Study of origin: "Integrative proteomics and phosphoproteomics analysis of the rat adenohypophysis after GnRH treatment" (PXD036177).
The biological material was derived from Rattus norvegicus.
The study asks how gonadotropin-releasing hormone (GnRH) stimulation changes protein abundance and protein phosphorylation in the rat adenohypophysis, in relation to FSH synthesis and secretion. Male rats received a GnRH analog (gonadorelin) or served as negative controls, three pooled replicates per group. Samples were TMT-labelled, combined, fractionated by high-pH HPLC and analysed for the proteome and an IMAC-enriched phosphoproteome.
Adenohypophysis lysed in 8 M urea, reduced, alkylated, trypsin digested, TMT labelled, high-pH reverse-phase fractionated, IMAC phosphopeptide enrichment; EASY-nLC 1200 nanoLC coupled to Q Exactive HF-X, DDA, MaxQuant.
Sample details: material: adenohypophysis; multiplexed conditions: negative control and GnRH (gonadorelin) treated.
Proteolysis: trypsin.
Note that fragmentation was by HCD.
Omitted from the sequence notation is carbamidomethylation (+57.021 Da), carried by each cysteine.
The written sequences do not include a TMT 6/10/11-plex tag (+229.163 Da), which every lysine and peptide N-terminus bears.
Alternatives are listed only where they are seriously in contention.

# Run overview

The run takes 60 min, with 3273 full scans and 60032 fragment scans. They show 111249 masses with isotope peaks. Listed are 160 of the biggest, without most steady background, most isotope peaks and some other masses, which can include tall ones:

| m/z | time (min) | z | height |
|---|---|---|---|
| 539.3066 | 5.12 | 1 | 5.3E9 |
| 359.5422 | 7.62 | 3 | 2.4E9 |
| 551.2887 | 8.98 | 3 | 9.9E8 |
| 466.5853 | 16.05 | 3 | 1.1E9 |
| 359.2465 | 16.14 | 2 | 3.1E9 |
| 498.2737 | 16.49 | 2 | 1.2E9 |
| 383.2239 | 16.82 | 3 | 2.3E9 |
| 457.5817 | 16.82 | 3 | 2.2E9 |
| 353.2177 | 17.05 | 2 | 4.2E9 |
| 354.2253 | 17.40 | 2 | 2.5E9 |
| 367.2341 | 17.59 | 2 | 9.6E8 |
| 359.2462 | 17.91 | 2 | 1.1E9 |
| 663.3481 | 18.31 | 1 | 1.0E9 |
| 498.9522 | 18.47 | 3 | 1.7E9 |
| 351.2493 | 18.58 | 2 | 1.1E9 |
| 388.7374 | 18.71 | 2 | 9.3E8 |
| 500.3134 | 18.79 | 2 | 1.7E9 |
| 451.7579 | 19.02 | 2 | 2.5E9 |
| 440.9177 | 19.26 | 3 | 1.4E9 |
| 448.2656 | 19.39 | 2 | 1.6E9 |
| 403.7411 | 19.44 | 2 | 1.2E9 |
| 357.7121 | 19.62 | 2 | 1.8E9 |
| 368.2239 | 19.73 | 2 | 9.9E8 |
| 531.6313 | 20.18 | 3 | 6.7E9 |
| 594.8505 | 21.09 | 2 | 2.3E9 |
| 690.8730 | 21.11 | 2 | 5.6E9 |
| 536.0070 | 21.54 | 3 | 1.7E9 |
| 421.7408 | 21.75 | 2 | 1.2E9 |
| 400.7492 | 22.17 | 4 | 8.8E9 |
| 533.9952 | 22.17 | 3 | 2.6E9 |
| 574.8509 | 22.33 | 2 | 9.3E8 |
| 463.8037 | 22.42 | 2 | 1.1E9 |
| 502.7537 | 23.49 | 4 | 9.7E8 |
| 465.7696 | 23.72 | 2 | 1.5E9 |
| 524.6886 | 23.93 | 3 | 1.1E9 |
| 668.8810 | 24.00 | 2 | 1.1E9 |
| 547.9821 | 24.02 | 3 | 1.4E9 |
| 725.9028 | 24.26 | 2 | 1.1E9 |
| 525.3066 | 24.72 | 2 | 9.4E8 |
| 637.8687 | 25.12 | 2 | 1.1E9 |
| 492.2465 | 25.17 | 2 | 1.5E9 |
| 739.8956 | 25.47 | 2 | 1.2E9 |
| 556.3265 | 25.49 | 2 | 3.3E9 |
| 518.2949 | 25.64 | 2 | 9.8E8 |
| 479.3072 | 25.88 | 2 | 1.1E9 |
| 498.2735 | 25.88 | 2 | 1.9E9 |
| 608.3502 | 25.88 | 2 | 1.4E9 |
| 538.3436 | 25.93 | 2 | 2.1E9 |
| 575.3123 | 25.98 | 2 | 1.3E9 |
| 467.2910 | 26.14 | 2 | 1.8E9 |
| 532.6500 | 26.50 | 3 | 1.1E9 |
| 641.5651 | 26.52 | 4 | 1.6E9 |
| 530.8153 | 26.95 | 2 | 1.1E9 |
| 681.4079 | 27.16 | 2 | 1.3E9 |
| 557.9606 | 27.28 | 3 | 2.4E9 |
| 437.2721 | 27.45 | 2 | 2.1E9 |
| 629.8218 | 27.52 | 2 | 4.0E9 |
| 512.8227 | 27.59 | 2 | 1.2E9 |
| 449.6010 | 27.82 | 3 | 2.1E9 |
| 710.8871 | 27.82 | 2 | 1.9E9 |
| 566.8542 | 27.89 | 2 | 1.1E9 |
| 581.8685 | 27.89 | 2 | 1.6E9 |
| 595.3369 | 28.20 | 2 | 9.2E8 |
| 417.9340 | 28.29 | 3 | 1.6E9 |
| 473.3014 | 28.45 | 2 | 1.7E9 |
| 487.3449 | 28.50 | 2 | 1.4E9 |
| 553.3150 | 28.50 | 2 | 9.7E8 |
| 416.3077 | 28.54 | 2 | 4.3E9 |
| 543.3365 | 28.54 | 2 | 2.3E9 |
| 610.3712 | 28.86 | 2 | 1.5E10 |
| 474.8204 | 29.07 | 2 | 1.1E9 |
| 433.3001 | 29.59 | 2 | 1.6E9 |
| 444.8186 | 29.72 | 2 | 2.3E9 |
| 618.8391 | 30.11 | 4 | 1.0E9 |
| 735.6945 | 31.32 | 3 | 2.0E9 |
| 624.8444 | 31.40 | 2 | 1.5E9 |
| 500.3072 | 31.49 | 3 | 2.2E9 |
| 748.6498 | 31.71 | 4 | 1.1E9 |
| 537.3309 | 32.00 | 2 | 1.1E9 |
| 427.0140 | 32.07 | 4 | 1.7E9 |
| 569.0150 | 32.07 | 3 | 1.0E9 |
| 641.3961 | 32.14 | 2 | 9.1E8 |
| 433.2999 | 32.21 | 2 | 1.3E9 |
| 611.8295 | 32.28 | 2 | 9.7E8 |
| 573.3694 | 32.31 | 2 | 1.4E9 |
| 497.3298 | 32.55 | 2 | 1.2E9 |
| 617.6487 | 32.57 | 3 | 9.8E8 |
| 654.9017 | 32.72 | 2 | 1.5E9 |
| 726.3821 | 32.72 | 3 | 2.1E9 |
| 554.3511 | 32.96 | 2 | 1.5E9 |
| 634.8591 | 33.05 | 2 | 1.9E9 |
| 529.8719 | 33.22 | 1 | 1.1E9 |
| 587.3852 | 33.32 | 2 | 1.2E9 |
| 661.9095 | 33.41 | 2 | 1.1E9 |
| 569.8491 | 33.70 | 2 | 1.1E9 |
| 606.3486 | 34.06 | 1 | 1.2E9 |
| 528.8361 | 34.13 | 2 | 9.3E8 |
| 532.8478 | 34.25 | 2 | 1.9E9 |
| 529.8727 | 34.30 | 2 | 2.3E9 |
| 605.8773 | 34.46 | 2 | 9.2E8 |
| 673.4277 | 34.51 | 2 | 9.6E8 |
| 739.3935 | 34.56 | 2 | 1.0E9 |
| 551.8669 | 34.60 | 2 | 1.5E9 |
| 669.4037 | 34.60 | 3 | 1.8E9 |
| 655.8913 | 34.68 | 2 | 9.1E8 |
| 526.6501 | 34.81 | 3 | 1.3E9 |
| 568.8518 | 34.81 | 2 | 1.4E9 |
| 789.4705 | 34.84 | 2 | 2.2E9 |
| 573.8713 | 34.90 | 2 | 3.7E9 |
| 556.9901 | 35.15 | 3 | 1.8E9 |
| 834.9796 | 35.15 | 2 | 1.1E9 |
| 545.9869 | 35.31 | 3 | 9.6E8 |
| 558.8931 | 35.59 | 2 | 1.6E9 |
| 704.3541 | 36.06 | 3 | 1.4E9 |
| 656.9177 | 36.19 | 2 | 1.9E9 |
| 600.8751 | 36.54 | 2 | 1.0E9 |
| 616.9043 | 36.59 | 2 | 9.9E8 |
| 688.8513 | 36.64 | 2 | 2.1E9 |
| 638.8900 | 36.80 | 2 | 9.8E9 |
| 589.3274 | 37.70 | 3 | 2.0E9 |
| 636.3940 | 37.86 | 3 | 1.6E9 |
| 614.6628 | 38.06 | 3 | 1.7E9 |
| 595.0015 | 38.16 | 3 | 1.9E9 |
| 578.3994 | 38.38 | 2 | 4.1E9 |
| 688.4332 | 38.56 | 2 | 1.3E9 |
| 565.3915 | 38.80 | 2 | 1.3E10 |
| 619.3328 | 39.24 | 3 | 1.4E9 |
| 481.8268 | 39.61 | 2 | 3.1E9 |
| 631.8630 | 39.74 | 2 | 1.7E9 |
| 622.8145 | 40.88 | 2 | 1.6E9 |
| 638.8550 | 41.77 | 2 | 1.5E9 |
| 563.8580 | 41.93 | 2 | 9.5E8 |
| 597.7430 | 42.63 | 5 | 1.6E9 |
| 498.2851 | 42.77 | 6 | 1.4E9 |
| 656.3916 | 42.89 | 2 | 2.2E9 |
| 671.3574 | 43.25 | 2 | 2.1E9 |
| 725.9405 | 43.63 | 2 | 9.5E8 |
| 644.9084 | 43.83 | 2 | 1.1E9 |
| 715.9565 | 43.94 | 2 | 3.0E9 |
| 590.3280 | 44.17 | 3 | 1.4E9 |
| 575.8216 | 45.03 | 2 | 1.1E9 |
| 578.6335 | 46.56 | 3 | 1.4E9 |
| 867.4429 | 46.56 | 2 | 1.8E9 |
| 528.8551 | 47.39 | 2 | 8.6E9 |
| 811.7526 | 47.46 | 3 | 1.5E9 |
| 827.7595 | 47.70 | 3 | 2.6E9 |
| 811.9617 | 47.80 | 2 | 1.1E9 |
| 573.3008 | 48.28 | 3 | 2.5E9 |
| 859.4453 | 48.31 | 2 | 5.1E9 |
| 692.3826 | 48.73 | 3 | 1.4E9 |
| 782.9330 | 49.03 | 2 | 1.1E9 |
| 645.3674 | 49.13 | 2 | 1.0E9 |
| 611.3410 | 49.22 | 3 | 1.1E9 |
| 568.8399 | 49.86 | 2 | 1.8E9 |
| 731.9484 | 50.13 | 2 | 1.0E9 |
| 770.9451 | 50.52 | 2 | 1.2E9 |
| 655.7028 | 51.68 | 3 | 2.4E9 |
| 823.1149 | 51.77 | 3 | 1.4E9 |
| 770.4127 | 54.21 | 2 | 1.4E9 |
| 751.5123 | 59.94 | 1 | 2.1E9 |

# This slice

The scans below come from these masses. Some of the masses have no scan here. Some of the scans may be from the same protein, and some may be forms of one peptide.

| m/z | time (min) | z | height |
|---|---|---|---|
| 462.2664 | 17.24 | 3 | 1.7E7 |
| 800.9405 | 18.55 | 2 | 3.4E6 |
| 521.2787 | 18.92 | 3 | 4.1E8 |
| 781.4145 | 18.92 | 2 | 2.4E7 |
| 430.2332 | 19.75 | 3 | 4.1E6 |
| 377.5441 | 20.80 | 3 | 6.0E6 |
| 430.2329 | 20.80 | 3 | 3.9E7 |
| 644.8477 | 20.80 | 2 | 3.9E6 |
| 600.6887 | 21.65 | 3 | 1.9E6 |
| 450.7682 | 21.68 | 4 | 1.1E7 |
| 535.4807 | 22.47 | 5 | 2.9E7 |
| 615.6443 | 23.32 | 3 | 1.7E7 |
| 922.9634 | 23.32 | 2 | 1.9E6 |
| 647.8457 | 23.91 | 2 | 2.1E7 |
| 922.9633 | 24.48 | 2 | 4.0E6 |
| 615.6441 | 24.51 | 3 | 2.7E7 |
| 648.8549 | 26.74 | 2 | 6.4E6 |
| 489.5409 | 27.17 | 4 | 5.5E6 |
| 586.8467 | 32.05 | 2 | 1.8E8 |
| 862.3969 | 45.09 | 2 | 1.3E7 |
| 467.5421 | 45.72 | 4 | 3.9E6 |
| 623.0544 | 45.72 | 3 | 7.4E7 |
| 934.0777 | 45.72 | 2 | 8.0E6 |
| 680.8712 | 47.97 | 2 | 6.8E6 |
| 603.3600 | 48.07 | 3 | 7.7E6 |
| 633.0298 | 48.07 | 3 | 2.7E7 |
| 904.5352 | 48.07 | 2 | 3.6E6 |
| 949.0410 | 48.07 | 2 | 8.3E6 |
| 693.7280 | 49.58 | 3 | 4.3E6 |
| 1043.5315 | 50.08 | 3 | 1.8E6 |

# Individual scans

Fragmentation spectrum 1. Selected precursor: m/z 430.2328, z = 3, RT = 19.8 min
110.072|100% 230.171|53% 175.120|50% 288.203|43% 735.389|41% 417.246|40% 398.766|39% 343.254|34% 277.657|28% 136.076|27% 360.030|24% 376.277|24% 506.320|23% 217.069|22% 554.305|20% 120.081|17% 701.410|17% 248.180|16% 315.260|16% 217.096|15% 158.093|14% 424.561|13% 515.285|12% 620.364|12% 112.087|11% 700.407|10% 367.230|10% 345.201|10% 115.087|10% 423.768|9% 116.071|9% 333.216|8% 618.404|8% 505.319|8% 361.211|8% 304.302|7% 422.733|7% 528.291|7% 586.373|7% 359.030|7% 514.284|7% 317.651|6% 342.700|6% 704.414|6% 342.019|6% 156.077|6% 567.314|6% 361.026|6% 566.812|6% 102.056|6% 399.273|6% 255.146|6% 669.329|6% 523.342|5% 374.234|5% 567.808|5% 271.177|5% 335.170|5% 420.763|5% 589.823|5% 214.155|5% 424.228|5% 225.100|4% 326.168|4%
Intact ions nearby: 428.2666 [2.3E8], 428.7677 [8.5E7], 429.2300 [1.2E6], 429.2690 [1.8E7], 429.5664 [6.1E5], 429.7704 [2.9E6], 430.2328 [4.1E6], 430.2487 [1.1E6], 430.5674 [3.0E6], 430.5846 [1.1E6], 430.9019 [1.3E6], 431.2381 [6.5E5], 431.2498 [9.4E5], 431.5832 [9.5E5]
Annotation:
- y1 +R, 175.120
- y2 +I, 288.203
- y3 +E, 417.246
- y4 +H, 554.305
- y4^2, 277.657
- y5 +N(deam), 669.329
- y5^2, 335.170
- b1 +L, 343.254
- b2 +Y, 506.320
- b3 +N, 620.364
- b4 +N(deam), 735.389
- y1-17, 158.093
- y2-17, 271.177
- y5-18^2, 326.168
- a1, 315.260
- precursor-18^3, 424.228
- precursor-17^3, 424.561
- immonium E, 102.056
- immonium H, 110.072
- immonium R-17, 112.087
- immonium Y, 136.076
- intact tag, 230.171
Likeliest peptide: LYNN(deam)HEIR (very strong)

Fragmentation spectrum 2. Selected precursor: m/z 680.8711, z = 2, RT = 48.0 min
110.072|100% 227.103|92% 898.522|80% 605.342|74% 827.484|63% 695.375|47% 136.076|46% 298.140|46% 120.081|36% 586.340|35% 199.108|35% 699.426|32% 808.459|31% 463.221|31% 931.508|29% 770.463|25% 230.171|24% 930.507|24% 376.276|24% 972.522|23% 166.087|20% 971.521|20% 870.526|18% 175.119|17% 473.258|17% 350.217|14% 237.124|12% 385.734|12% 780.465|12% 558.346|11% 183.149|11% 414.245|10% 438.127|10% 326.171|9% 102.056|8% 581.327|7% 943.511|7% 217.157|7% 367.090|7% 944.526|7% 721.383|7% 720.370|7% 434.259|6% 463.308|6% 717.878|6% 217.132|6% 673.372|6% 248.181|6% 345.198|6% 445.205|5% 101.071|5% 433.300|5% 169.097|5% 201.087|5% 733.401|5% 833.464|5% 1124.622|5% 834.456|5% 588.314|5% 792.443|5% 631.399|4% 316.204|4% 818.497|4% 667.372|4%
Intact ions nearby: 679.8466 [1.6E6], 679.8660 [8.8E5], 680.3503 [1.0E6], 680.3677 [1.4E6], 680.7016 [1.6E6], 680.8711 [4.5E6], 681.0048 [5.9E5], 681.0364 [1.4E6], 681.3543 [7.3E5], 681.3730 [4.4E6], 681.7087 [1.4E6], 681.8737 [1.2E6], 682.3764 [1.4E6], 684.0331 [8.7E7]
Annotation:
- y1 +F, 166.087
- y2 +A, 237.124
- y4 +PE, 463.221
- b1 +D, 345.198
- b2 +Q, 473.258
- b3 +I, 586.340
- b4 +L, 699.426
- b5 +A, 770.463
- b6 +G, 827.484
- b7 +A, 898.522
- b9 +PE, 1124.622
- y4-18, 445.205
- a3, 558.346
- a7, 870.526
- internal-APE, 298.140
- immonium Q, 101.071
- immonium E, 102.056
- immonium F, 120.081
- intact tag, 230.171
Likeliest peptide: DQILAGAPEAF (very strong)

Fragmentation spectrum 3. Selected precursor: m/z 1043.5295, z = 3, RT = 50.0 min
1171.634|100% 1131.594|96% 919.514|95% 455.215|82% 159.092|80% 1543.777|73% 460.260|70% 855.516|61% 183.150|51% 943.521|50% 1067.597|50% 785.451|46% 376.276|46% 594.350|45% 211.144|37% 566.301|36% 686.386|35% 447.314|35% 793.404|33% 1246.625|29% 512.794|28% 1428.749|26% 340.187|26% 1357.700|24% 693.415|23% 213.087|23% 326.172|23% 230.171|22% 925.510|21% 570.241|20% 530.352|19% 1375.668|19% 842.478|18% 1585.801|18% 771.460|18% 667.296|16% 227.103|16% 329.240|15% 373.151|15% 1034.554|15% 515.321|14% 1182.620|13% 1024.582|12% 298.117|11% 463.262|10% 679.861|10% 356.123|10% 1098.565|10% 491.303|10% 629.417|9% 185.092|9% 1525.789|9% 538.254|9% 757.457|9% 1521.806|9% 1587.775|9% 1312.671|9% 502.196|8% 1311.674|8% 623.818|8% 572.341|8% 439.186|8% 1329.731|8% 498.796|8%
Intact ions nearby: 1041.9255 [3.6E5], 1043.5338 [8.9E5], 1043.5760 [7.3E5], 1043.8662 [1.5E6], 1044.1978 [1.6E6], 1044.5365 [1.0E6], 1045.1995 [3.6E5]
Annotation:
- y1 +K, 376.276
- y2 +A, 447.314
- y3 +M(ox), 594.350
- y4 +V, 693.415
- y6 +PE, 919.514
- y6^2, 460.260
- y8 +PD, 1131.594
- y8^2, 566.301
- y9 +D, 1246.625
- y9^2, 623.818
- y10 +E, 1375.668
- y12 +PI, 1585.801
- y12^2, 793.404
- b1 +V, 329.240
- b2 +W, 515.321
- b3 +G, 572.341
- b4 +N, 686.386
- b5 +V, 785.451
- b6 +G, 842.478
- b7 +T, 943.521
- b9 +VE, 1171.634
- b11 +WA, 1428.749
- b12 +D, 1543.777
- y3-64, 530.352
- y4-64, 629.417
- y6-64, 855.516
- y8-64, 1067.597
- y9-64, 1182.620
- y10-64, 1311.674
- y12-64, 1521.806
- b7-18, 925.510
- b8-18, 1024.582
- a5, 757.457
- internal-PI-28, 183.150
- internal-DP-28, 185.092
- internal-PI, 211.144
- internal-DP, 213.087
- internal-PE, 227.103
- internal-DPI, 326.172
- internal-PIE, 340.187
- internal-WAD, 373.151
- internal-PDPE, 439.186
- internal-DPIE, 455.215
- internal-EWAD, 502.196
- internal-PDPEV, 538.254
- internal-PIEDPD, 667.296
- immonium W, 159.092
- intact tag, 230.171
- y10-64 M+1, 1312.671
Likeliest peptide: VWGNVGTVEWADPIEDPDPEVM(ox)AK (very strong)

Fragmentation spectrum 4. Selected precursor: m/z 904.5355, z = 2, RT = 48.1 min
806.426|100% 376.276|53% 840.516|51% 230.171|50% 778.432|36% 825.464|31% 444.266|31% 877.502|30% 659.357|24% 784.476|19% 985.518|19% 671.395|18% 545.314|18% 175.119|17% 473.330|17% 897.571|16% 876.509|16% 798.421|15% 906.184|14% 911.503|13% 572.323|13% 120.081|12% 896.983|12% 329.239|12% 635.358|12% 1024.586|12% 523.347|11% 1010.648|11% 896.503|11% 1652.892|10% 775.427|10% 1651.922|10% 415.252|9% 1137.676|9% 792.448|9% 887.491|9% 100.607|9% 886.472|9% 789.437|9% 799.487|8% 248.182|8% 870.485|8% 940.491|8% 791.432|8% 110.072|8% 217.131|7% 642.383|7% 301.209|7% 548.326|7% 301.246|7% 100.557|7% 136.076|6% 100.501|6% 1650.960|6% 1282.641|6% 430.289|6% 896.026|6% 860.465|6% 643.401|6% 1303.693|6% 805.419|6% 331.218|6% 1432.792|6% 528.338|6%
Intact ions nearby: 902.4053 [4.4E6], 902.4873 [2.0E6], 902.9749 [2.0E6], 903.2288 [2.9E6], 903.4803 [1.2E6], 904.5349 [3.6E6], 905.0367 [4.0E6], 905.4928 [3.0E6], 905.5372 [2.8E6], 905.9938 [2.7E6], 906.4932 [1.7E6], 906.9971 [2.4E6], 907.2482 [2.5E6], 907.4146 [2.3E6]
Annotation:
- y1 +K, 376.276
- y3 +GD, 548.326
- y4 +S, 635.358
- y5 +Y, 798.421
- y6 +L, 911.503
- y7 +I, 1024.586
- y8 +I, 1137.676
- b1 +V, 329.239
- b2 +D, 444.266
- b3 +Q, 572.323
- b4 +V, 671.395
- b5 +I, 784.476
- b6 +I, 897.571
- b7 +L, 1010.648
- b11, 1432.792
- a1, 301.246
- a4, 643.401
- precursor-17^2, 896.026
- immonium Y, 136.076
- intact tag, 230.171
Likeliest peptide: VDQVIILYSGDK (very strong)

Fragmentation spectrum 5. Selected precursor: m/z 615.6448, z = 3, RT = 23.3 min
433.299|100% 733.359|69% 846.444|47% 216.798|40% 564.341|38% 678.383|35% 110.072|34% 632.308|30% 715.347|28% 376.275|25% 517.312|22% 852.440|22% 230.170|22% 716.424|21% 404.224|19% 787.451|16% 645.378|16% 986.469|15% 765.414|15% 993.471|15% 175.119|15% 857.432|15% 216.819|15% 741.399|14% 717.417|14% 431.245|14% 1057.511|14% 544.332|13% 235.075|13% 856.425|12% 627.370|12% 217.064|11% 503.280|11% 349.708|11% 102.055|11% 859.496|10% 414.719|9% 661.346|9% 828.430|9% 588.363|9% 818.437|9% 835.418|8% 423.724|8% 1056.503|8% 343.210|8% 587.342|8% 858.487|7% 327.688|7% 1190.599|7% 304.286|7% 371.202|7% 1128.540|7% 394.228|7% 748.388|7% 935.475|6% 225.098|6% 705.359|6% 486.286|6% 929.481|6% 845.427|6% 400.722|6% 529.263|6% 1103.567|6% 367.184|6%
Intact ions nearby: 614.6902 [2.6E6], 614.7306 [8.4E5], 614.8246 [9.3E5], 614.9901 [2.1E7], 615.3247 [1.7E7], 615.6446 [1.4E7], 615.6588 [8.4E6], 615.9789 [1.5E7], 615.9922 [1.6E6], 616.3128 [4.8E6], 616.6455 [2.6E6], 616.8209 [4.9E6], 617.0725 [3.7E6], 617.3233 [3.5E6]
Annotation:
- y1 +K, 376.275
- y2 +G, 433.299
- y3 +M, 564.341
- y4 +N, 678.383
- y5 +S, 765.414
- y6 +S, 852.440
- b4, 632.308
- b5 +T, 733.359
- b6 +I, 846.444
- b7 +M(ox), 993.471
- y4-17, 661.346
- y5-17, 748.388
- y6-17, 835.418
- b5-18, 715.347
- b6-18, 828.430
- b7-64, 929.481
- a5, 705.359
- internal-M(ox)S-18, 217.064
- internal-M(ox)S, 235.075
- immonium E, 102.055
- intact tag, 230.170
Likeliest peptide: SEGETIM(ox)SSNMGK (very strong)

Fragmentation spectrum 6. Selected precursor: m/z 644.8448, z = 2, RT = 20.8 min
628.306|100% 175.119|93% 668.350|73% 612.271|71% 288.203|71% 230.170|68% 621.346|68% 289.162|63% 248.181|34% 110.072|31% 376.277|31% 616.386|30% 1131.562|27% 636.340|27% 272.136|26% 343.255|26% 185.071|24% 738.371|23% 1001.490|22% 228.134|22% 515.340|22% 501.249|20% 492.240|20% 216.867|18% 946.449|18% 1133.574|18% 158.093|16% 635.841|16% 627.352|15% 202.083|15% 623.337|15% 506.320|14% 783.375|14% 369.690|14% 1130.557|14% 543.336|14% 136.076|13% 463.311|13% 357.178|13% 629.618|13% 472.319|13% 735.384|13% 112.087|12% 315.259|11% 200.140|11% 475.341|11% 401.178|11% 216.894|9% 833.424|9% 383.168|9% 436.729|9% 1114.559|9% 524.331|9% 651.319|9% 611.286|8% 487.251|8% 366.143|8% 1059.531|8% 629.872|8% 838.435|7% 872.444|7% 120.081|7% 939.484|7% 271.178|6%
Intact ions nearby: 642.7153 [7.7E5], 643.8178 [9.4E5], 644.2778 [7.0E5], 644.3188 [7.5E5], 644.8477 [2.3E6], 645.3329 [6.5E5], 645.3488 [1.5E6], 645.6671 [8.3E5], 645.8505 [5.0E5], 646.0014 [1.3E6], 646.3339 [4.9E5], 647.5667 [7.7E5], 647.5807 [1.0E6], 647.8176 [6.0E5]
Same neutral mass as scan 1, at another charge. A modification may sit on another residue here, which would move the fragments between the two sites. The peaks in common include that scan's b1, b2, b4, y1 and y2.
Annotation:
- y1 +R, 175.119
- y2 +I, 288.203
- y5 +NHE, 668.350
- y6 +N(deam), 783.375
- b1 +L, 343.255
- b2 +Y, 506.320
- b3 +N(deam), 621.346
- b4 +N, 735.384
- b5 +H, 872.444
- b5^2, 436.729
- b6 +E, 1001.490
- b6^2, 501.249
- y1-17, 158.093
- y2-17, 271.178
- y5-17, 651.319
- b6-18^2, 492.240
- a1, 315.259
- precursor-18^2, 635.841
- precursor-17^2, 636.340
- immonium H, 110.072
- immonium R-17, 112.087
- immonium Y, 136.076
- intact tag, 230.170
Likeliest peptide: LYN(deam)NHEIR (very strong)

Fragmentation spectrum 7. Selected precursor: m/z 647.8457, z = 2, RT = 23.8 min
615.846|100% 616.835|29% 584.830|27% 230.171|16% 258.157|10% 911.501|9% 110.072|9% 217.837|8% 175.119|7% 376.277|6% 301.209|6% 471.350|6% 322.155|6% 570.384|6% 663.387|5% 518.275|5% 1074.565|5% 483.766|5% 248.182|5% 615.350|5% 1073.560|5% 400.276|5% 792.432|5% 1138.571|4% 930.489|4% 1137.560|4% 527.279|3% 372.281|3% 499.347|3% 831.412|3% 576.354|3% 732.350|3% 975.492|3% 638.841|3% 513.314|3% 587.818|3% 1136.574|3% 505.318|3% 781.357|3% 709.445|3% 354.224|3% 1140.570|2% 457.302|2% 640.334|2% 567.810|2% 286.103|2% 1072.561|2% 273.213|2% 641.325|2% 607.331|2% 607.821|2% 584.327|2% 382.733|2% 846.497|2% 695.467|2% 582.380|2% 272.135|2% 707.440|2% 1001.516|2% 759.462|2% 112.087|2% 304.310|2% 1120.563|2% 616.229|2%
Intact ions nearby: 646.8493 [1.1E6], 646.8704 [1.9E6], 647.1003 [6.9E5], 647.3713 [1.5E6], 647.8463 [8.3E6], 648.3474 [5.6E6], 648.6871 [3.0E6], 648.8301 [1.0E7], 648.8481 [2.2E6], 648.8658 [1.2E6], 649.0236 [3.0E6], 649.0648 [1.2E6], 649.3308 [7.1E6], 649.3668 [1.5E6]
Annotation:
- y1 +R, 175.119
- b1 +A, 301.209
- b2 +V, 400.276
- b3 +V, 499.347
- b5 +M(ox)I, 759.462
- b6 +S, 846.497
- b8 +CN, 1120.563
- y2-17, 272.135
- y6-64, 732.350
- y7-64, 831.412
- y8-64, 930.489
- b4-64, 582.380
- b5-64, 695.467
- a1, 273.213
- a2, 372.281
- a3, 471.350
- precursor-64^2, 615.846
- precursor-18^2, 638.841
- immonium R-17, 112.087
- intact tag, 230.171
Likeliest peptide: AVVM(ox)ISCNR (strong)

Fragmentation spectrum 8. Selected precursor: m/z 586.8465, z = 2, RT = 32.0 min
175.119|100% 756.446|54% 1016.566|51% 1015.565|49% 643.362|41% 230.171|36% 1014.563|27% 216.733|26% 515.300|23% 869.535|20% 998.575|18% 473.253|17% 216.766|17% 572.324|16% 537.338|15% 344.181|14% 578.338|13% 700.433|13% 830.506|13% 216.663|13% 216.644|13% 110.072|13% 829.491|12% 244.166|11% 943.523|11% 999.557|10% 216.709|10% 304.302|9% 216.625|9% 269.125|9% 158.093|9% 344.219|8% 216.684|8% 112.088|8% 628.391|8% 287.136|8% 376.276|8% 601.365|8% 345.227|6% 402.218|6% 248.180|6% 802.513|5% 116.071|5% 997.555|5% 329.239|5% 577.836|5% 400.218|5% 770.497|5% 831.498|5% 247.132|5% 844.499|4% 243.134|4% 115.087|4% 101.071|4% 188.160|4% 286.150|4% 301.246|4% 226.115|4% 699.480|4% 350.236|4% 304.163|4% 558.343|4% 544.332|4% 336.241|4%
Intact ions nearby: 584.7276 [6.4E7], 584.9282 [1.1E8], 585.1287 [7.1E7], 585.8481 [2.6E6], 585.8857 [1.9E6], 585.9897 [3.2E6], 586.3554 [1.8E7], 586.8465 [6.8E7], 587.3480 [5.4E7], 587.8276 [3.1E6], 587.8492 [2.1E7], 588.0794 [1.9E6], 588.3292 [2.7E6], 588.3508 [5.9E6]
Annotation:
- y1 +R, 175.119
- y2 +E, 304.163
- y5 +ALL, 601.365
- y6 +V, 700.433
- y7 +E, 829.491
- b1 +N, 344.219
- b2 +E, 473.253
- b3 +V, 572.324
- b4 +A, 643.362
- b5 +L, 756.446
- b6 +L, 869.535
- b7 +E, 998.575
- y1-17, 158.093
- y2-18, 286.150
- y2-17, 287.136
- y3-17, 400.218
- a3, 544.332
- precursor-18^2, 577.836
- precursor-17^2, 578.338
- internal-LE, 243.134
- immonium R-17, 112.088
- intact tag, 230.171
Likeliest peptide: NEVALLER (very strong)

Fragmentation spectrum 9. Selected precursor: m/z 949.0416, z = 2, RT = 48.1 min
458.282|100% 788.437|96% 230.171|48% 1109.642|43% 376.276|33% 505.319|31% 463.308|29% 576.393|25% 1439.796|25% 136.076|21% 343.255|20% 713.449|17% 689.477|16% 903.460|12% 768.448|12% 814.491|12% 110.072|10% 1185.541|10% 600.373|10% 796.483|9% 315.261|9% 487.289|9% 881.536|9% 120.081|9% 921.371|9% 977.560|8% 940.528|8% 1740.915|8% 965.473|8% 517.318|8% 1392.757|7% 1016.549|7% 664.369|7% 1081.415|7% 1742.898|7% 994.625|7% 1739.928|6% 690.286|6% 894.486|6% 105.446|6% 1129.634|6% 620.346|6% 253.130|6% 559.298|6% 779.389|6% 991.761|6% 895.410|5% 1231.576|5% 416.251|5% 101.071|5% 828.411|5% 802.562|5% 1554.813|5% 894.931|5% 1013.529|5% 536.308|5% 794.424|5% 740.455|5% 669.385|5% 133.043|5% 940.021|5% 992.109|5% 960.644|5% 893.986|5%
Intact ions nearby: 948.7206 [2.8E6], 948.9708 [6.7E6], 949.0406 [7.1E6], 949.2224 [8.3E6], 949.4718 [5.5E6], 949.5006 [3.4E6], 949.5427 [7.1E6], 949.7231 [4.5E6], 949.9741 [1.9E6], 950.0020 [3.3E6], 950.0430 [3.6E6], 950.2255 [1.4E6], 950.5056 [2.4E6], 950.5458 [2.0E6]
Annotation:
- y1 +K, 376.276
- y2 +E, 505.319
- y3 +D, 620.346
- y5 +PA, 788.437
- y6 +D, 903.460
- y7 +L, 1016.549
- y8 +L, 1129.634
- y11 +PNV, 1439.796
- y12 +D, 1554.813
- b1 +I, 343.255
- b2 +D, 458.282
- b5 +PNV, 768.448
- b6 +L, 881.536
- b8 +LD, 1109.642
- b11 +PAD, 1392.757
- a1, 315.261
- a5, 740.455
- precursor-17^2, 940.528
- intact tag, 230.171
Likeliest peptide: IDPNVLLDPADEK (very strong)
Further peaks fit a co-eluting peptide: WALLGYADDQCK/2 at m/z 949.50, with b2 487.289, y2 536.308, b3 600.373, y3 664.369, y4 779.389, y8 1185.541

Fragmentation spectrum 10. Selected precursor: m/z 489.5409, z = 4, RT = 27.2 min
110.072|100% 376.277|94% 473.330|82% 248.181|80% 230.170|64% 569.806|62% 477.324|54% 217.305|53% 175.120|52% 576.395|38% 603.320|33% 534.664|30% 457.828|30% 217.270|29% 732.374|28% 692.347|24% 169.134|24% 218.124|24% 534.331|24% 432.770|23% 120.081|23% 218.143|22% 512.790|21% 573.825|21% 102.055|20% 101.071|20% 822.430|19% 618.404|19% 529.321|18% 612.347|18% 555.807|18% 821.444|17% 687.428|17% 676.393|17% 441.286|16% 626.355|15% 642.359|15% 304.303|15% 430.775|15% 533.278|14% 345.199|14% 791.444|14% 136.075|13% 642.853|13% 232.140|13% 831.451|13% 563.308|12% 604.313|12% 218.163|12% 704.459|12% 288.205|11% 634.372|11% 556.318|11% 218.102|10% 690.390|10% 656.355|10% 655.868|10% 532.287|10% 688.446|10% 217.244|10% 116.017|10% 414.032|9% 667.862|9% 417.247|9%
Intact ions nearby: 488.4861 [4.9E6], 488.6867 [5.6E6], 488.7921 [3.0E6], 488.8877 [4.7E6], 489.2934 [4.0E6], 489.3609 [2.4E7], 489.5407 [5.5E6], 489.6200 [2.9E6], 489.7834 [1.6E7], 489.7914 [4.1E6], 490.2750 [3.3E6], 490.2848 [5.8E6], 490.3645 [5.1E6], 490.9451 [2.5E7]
Annotation:
- y1 +K, 376.277
- y2 +T, 477.324
- y3 +V, 576.395
- y4 +Q, 704.459
- b3^2 +KNY, 432.770
- b4^2 +C, 512.790
- b5^2 +N, 569.806
- b6^2 +I, 626.355
- b7^2 +Q, 690.390
- y4-17, 687.428
- immonium Q, 101.071
- immonium Y, 136.075
- intact tag, 230.170
Likeliest peptide: KNYCNIQVTK (very strong)

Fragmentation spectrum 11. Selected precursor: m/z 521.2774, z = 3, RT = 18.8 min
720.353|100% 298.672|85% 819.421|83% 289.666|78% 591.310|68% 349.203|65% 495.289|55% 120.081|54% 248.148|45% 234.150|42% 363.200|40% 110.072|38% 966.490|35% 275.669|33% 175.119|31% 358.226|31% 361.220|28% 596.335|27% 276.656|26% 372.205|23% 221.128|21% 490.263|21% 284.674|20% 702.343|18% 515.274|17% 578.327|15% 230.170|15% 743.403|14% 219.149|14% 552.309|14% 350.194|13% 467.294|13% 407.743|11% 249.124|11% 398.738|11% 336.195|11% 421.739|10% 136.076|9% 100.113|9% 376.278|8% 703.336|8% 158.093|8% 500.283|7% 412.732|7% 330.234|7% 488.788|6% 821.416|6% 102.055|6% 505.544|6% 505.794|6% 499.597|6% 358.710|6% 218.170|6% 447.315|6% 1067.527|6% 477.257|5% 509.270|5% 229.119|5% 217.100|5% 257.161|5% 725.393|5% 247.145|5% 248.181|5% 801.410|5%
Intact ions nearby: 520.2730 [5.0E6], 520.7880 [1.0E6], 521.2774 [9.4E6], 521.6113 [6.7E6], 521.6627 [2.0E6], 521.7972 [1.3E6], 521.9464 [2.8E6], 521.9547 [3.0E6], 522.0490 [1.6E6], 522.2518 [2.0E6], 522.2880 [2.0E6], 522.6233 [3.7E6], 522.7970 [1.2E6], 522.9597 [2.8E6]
Annotation:
- y1 +R, 175.119
- y3 +SV, 361.220
- y4 +E, 490.263
- y5 +T, 591.310
- y6 +E, 720.353
- y7 +V, 819.421
- y8 +F, 966.490
- b1 +Q, 358.226
- b2 +H, 495.289
- b2^2, 248.148
- b3 +T, 596.335
- b3^2, 298.672
- b4 +F, 743.403
- b4^2, 372.205
- b5^2 +V, 421.739
- y1-17, 158.093
- y2-17, 257.161
- y6-18, 702.343
- y7-18, 801.410
- b3-18, 578.327
- b3-18^2, 289.666
- b4-18, 725.393
- b4-18^2, 363.200
- b5-18^2, 412.732
- b6-18^2, 477.257
- a1, 330.234
- a2, 467.294
- precursor-18^3, 515.274
- internal-FV-28, 219.149
- internal-TF-28, 221.128
- internal-VE, 229.119
- internal-FV, 247.145
- internal-TF, 249.124
- immonium E, 102.055
- immonium H, 110.072
- immonium F, 120.081
- intact tag, 230.170
Likeliest peptide: QHTFVETESVR (very strong)

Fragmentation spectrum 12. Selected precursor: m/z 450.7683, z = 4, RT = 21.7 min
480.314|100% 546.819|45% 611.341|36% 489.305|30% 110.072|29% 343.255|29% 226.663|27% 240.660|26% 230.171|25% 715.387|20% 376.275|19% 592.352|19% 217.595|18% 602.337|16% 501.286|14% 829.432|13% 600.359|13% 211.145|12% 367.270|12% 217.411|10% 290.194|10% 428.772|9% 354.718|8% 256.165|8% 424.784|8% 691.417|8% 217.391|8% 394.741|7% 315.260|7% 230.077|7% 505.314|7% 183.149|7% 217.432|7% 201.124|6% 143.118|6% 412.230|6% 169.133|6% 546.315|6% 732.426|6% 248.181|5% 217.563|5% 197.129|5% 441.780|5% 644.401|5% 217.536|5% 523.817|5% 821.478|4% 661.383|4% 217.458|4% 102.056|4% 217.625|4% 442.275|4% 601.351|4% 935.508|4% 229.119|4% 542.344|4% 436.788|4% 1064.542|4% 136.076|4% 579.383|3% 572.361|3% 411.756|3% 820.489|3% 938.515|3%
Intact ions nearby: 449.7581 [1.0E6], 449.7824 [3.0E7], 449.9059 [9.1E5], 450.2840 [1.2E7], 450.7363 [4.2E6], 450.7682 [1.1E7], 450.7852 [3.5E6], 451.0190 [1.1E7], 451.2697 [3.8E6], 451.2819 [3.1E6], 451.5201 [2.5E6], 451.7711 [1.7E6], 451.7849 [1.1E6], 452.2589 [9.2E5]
Annotation:
- y1 +K, 376.275
- y2^2 +K, 367.270
- y3^2 +D, 424.784
- y4^2 +E, 489.305
- y5^2 +N(deam), 546.819
- y6^2 +E, 611.341
- b1 +L, 343.255
- b2 +H, 480.314
- b2^2, 240.660
- b3 +V, 579.383
- b3^2, 290.194
- b4^2 +E, 354.718
- b5^2 +N(deam), 412.230
- y6-18^2, 602.337
- a1, 315.260
- internal-VE-28, 201.124
- internal-VE, 229.119
- immonium E, 102.056
- immonium H, 110.072
- intact tag, 230.171
Likeliest peptide: LHVEN(deam)EDKK (very strong)

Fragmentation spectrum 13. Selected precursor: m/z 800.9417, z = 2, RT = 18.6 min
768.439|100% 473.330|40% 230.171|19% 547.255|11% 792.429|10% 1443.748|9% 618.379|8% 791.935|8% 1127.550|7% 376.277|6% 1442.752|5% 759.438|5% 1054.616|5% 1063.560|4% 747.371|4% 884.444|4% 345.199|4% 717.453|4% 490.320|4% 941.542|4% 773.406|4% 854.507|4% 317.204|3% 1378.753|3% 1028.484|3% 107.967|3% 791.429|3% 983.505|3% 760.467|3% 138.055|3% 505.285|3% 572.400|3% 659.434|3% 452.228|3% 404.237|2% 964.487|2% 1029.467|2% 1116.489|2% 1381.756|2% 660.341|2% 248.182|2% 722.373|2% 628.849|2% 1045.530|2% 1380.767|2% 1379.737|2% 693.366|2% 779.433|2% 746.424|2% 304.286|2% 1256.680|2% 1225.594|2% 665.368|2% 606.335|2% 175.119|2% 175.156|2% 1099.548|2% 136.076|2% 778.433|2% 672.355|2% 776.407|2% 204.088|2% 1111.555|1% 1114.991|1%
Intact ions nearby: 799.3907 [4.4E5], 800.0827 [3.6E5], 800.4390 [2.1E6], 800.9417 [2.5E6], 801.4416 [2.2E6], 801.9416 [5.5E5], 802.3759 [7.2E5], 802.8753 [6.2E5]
Annotation:
- y1 +K, 376.277
- y2 +N, 490.320
- y3 +Q, 618.379
- y4 +V, 717.453
- y5 +H, 854.507
- y6 +S, 941.542
- y7 +L, 1054.616
- y9 +SD, 1256.680
- y9^2, 628.849
- b1 +D, 345.199
- b3 +SD, 547.255
- b4 +L, 660.341
- b5 +S, 747.371
- b6 +H, 884.444
- b7 +V, 983.505
- b8 +Q, 1111.555
- b9 +N, 1225.594
- a1, 317.204
- a2, 404.237
- precursor-18^2, 791.935
- precursor-17^2, 792.429
- internal-SHVQ, 452.228
- intact tag, 230.171
Likeliest peptide: DSDLSHVQNK (very strong)

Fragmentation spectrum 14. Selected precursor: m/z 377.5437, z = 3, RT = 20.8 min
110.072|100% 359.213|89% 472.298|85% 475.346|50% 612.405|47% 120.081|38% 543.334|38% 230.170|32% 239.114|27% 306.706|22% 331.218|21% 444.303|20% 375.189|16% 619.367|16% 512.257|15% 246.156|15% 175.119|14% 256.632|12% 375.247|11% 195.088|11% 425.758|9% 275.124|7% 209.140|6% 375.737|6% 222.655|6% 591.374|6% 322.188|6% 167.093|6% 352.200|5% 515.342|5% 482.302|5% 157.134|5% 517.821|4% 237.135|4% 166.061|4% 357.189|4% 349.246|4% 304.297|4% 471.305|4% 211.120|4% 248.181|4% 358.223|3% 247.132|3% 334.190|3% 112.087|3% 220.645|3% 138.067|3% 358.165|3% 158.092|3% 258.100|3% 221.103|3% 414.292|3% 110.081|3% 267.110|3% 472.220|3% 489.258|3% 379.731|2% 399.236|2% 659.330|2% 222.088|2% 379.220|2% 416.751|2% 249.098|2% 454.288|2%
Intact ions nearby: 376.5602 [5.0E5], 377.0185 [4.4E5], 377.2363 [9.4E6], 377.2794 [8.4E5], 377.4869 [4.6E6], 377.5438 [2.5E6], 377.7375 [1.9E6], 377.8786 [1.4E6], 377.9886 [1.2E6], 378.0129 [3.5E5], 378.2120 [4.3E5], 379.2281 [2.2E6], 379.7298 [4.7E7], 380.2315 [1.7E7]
Annotation:
- y1 +R, 175.119
- y2 +A, 246.156
- y4 +HE, 512.257
- y4^2, 256.632
- y5 +F, 659.330
- b1 +E, 359.213
- b2 +L, 472.298
- b3 +F, 619.367
- y1-17, 158.092
- y3-18, 357.189
- b2-18, 454.288
- a1, 331.218
- a2, 444.303
- a3, 591.374
- internal-HE-28, 239.114
- internal-HE-18, 249.098
- internal-HE, 267.110
- immonium H, 110.072
- immonium R-17, 112.087
- immonium F, 120.081
- intact tag, 230.170
Likeliest peptide: ELFHEAR (strong)

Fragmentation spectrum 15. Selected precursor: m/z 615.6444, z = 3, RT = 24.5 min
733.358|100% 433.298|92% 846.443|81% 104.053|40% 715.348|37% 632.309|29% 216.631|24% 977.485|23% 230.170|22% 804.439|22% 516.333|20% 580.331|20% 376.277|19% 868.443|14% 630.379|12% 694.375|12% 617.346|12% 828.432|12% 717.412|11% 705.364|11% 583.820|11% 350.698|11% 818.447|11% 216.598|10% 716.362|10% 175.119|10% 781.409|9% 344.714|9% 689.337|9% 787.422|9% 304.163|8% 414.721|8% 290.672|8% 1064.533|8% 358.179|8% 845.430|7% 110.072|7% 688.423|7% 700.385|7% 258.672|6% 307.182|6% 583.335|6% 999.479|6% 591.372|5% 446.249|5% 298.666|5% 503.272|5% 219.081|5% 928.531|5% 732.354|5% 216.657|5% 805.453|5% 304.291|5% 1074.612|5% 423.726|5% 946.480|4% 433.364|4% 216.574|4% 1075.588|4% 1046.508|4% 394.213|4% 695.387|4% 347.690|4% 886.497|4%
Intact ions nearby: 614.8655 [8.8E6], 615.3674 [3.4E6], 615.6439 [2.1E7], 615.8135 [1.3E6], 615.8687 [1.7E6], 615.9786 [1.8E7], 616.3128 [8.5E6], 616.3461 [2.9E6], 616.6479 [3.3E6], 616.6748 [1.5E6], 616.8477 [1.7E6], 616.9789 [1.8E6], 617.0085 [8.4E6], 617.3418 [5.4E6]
Same precursor as scan 5. A modification may sit on another residue here, which would move the fragments between the two sites. Shared peaks include that scan's b4, b5, b6, y1 and y2.
Annotation:
- y1 +K, 376.277
- y2 +G, 433.298
- y3 +M(ox), 580.331
- y3^2, 290.672
- y4 +N, 694.375
- y4^2, 347.690
- y5 +S, 781.409
- y6 +S, 868.443
- y7 +M, 999.479
- b2 +SE, 446.249
- b3 +G, 503.272
- b4 +E, 632.309
- b5 +T, 733.358
- b6 +I, 846.443
- b7 +M, 977.485
- y3-64, 516.333
- y3-64^2, 258.672
- y4-64, 630.379
- y5-64, 717.412
- y6-64, 804.439
- b5-18, 715.348
- b6-18, 828.432
- b8-18, 1046.508
- a5, 705.364
- a6, 818.447
- internal-MS, 219.081
- immonium M, 104.053
- intact tag, 230.170
Likeliest peptide: SEGETIMSSNM(ox)GK (very strong)

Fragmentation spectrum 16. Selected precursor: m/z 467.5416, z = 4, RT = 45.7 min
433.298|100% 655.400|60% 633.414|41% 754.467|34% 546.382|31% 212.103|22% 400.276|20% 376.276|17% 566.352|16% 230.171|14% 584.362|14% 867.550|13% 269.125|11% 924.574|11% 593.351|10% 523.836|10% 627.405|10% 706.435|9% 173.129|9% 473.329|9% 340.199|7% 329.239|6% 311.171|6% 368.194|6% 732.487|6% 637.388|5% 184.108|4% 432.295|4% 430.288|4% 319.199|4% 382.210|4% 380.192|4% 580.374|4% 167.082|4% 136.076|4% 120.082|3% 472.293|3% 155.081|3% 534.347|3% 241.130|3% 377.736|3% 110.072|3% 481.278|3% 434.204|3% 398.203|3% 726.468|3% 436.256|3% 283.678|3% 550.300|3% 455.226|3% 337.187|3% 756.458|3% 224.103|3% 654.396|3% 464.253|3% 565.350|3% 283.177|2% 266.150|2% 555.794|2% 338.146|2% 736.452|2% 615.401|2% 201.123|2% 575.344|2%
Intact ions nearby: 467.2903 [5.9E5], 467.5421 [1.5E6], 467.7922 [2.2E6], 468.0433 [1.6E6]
Annotation:
- y1 +K, 376.276
- y2 +G, 433.298
- y3 +I, 546.382
- y4 +S, 633.414
- y5 +V, 732.487
- y7^2 +PN, 472.293
- b1 +V, 329.239
- b2 +A, 400.276
- b4 +PS, 584.362
- b5 +A, 655.400
- b6 +V, 754.467
- b7 +L, 867.550
- b8 +G, 924.574
- y4-18, 615.401
- b4-18, 566.352
- b5-18, 637.388
- b6-18, 736.452
- a5, 627.405
- a6, 726.468
- internal-GP, 155.081
- internal-SI-28, 173.129
- internal-PN-28, 184.108
- internal-SI, 201.123
- internal-PN, 212.103
- internal-GPN, 269.125
- internal-PNV, 311.171
- internal-GPNV, 368.194
- internal-LGPN, 382.210
- internal-PNVS, 398.203
- intact tag, 230.171
Likeliest peptide: VAPSAVLGPNVSIGK (very strong)

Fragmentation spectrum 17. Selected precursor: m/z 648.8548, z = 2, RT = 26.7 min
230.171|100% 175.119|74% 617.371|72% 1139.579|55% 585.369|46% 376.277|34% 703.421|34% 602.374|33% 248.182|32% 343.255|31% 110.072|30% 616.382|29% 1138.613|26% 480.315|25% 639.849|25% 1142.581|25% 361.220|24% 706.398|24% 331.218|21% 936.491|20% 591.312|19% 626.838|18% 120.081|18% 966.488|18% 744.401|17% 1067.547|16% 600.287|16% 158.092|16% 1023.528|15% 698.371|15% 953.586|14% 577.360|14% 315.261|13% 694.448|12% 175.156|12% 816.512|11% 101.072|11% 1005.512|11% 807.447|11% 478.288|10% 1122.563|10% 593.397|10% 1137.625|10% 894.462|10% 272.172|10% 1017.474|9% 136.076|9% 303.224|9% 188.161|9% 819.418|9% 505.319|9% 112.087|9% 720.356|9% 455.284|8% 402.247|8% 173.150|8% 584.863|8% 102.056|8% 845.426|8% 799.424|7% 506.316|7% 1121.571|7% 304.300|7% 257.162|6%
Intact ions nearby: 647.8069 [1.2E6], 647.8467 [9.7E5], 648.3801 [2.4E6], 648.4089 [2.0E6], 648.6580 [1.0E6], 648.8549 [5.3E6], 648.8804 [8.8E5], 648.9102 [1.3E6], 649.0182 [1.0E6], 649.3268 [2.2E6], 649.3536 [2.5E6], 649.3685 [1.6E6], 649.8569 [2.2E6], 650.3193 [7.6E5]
Relative to scan 11, the neutral mass is about 265.12 Da lighter. Recurring here: scan 11's y1, y3, y5, y6, y7 and y8. Shifted by that mass: that scan's b3 to 331.218 (b1 here), b4 to 478.288 (b2 here).
Annotation:
- y1 +R, 175.119
- y3 +SV, 361.220
- y5 +TE, 591.312
- y6 +E, 720.356
- y7 +V, 819.418
- y8 +F, 966.488
- b1 +T, 331.218
- b2 +F, 478.288
- b3 +V, 577.360
- b4 +E, 706.398
- b5 +T, 807.447
- b6 +E, 936.491
- b7 +S, 1023.528
- y1-17, 158.092
- y2-17, 257.162
- b7-18, 1005.512
- a1, 303.224
- precursor-18^2, 639.849
- immonium E, 102.056
- immonium R-17, 112.087
- immonium F, 120.081
- intact tag, 230.171
Likeliest peptide: TFVETESVR (very strong)

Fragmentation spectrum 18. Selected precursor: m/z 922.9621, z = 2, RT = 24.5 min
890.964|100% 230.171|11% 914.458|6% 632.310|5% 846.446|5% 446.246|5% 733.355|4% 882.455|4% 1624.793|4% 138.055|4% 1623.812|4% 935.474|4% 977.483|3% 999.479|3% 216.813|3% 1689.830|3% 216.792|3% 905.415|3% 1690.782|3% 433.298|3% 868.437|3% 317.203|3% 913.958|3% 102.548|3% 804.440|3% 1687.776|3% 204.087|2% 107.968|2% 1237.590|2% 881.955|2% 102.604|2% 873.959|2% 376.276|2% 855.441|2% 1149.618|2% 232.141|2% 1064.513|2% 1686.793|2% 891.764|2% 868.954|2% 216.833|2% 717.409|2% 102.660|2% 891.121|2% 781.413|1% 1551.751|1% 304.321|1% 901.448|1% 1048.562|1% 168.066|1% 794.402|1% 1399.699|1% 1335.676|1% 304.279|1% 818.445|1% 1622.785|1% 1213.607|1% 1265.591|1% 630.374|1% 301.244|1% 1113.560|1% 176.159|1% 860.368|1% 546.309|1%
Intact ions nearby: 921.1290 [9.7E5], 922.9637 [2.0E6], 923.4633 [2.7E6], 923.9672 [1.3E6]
The same neutral mass as scan 15, at another charge and at about the same time. Recurring here: that scan's b5, b6, b7, y1, y2, y5, y6 and y7.
Annotation:
- y1 +K, 376.276
- y2 +G, 433.298
- y5 +SNM(ox), 781.413
- y6 +S, 868.437
- y7 +M, 999.479
- y9 +TI, 1213.607
- b1 +S, 317.203
- b2 +E, 446.246
- b4 +GE, 632.310
- b5 +T, 733.355
- b6 +I, 846.446
- b7 +M, 977.483
- b8 +S, 1064.513
- b10 +SN, 1265.591
- y4-64, 630.374
- y5-64, 717.409
- y6-64, 804.440
- y8-64, 1048.562
- y9-64, 1149.618
- y11-64, 1335.676
- a6, 818.445
- a10, 1237.590
- precursor-64^2, 890.964
- precursor-18^2, 913.958
- intact tag, 230.171
- precursor-18^2 M+1, 914.458
Likeliest peptide: SEGETIMSSNM(ox)GK (very strong)

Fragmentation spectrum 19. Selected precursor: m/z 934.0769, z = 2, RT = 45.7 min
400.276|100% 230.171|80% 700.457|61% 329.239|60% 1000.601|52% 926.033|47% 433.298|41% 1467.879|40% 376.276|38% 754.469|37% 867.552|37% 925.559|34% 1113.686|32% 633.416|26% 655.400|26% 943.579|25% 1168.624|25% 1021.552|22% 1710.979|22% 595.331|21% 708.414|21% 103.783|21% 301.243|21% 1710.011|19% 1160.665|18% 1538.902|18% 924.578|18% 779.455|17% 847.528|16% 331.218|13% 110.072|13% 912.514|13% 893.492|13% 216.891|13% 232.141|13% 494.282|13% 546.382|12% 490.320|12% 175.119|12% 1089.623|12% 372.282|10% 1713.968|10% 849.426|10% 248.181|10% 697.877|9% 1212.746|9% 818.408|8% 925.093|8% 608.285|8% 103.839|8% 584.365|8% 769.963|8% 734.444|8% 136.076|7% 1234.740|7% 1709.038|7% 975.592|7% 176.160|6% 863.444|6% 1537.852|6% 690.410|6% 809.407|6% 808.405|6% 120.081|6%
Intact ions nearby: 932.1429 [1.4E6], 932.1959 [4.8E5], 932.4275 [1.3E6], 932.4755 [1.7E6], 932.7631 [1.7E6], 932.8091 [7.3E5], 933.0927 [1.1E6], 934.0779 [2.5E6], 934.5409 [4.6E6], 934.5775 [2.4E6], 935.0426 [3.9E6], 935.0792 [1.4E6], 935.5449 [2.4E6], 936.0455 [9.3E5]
The same neutral mass as scan 16, at another charge and at about the same time. Shared peaks include that scan's b5, b6, b7, b8, y1, y2, y3 and y4.
Annotation:
- y1 +K, 376.276
- y2 +G, 433.298
- y3 +I, 546.382
- y4 +S, 633.416
- y7 +PNV, 943.579
- y8 +G, 1000.601
- y9 +L, 1113.686
- y10 +V, 1212.746
- y13 +PSA, 1467.879
- y13^2, 734.444
- y14 +A, 1538.902
- y14^2, 769.963
- b1 +V, 329.239
- b2 +A, 400.276
- b4 +PS, 584.365
- b5 +A, 655.400
- b6 +V, 754.469
- b7 +L, 867.552
- b8 +G, 924.578
- b11 +PNV, 1234.740
- a1, 301.243
- a2, 372.282
- precursor-17^2, 925.559
- intact tag, 230.171
Likeliest peptide: VAPSAVLGPNVSIGK (very strong)
Further peaks fit a co-eluting peptide: TYTIANQFPLNK/2 at m/z 934.54, with y2 490.320, b2 494.282, b3 595.331, y4 700.457, b4 708.414, b5 779.455, y5 847.528, b6 893.492, b7 1021.552, y7 1089.623, y8 1160.665, b8 1168.624, y11 1537.852

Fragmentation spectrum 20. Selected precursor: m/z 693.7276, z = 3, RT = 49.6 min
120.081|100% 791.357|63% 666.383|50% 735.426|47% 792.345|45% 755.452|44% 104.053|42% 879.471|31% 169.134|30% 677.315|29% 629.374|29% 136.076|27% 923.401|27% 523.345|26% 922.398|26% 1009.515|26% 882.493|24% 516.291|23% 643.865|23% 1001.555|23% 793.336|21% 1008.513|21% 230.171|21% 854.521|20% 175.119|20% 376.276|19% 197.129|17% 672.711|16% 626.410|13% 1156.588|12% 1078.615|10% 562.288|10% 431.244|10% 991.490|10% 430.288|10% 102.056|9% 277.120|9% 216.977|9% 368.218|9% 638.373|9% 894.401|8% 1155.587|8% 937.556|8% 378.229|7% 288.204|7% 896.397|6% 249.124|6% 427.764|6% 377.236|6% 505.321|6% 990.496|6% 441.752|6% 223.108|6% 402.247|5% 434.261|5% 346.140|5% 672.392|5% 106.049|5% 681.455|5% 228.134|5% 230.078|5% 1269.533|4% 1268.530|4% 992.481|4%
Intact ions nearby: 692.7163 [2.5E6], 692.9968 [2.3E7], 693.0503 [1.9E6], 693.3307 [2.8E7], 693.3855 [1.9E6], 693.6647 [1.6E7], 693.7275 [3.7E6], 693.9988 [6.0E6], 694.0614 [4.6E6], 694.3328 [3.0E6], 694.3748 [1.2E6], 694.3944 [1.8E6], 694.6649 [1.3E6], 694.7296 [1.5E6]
Annotation:
- y1 +K, 376.276
- y2 +F, 523.345
- y3 +D, 638.373
- y4 +P, 735.426
- y4^2, 368.218
- y5 +F, 882.493
- y5^2, 441.752
- y7 +PV, 1078.615
- b2 +VT, 430.288
- b4 +PV, 626.410
- b5 +E, 755.452
- b6 +V, 854.521
- b7 +M(ox), 1001.555
- b7-64, 937.556
- precursor-64^3, 672.392
- immonium E, 102.056
- immonium M, 104.053
- immonium F, 120.081
- intact tag, 230.171
Likeliest peptide: VTPVEVM(ox)PVFPDFK (very strong)

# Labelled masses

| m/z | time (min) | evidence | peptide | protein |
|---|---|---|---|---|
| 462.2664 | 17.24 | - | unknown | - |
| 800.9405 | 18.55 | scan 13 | DSDLSHVQNK | Syncrip |
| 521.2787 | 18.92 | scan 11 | QHTFVETESVR | Arcn1 |
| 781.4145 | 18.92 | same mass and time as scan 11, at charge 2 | QHTFVETESVR | Arcn1 |
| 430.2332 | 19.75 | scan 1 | LYNN(deam)HEIR | Syncrip |
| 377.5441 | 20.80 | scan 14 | ELFHEAR | Map3k4 |
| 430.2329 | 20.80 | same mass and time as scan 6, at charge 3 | LYN(deam)NHEIR | Syncrip |
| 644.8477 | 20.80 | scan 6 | LYN(deam)NHEIR | Syncrip |
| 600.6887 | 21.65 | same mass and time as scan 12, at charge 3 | LHVEN(deam)EDKK | Arcn1 |
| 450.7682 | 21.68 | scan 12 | LHVEN(deam)EDKK | Arcn1 |
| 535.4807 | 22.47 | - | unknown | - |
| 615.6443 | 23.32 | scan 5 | SEGETIM(ox)SSNMGK | Arcn1 |
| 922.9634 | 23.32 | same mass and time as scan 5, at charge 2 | SEGETIM(ox)SSNMGK | Arcn1 |
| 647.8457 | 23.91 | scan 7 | AVVM(ox)ISCNR | M6pr |
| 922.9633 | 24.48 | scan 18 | SEGETIMSSNM(ox)GK | Arcn1 |
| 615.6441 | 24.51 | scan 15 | SEGETIMSSNM(ox)GK | Arcn1 |
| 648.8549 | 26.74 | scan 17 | TFVETESVR | Arcn1 |
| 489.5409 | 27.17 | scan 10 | KNYCNIQVTK | Arcn1 |
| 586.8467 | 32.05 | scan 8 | NEVALLER | M6pr |
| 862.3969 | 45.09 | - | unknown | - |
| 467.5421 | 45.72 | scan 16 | VAPSAVLGPNVSIGK | Gmppa |
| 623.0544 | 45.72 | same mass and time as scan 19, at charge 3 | VAPSAVLGPNVSIGK | Gmppa |
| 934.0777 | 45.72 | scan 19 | VAPSAVLGPNVSIGK | Gmppa |
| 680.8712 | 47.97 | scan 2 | DQILAGAPEAF | Gmppa |
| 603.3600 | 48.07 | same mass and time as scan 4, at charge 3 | VDQVIILYSGDK | Cxadr |
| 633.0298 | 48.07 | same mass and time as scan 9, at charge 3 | IDPNVLLDPADEK | Paf1 |
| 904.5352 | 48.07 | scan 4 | VDQVIILYSGDK | Cxadr |
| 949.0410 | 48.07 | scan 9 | IDPNVLLDPADEK | Paf1 |
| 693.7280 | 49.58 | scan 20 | VTPVEVM(ox)PVFPDFK | Paf1 |
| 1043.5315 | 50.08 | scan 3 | VWGNVGTVEWADPIEDPDPEVM(ox)AK | Syncrip |

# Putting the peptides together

- Scans 1, 3, 6 and 13: 3 peptides of Heterogeneous nuclear ribonucleoprotein Q (Syncrip, M0R735). These scans cover residues 82-91, 222-229 and 313-336 of its 602 residues.
- Scans 2, 16 and 19: 2 peptides of Mannose-1-phosphate guanylyltransferase regulatory subunit alpha (Gmppa, Q5XIC1). These scans cover residues 100-110 and 295-309 of its 420 residues.
- Scans 5, 10, 11, 12, 15, 17 and 18: 5 peptides of Coatomer subunit delta (Arcn1, Q66H80). These scans cover residues 45-55, 244-256, 315-323 and 476-485 of its 511 residues.
- Scans 7 and 8: 2 peptides of Cation-dependent mannose-6-phosphate receptor (M6pr, Q6AY20). These scans cover residues 45-52 and 140-148 of its 278 residues.
- Scans 9 and 20: 2 peptides of RNA polymerase II-associated factor 1 homolog (Paf1, Q4V886). These scans cover residues 94-106 and 199-212 of its 535 residues.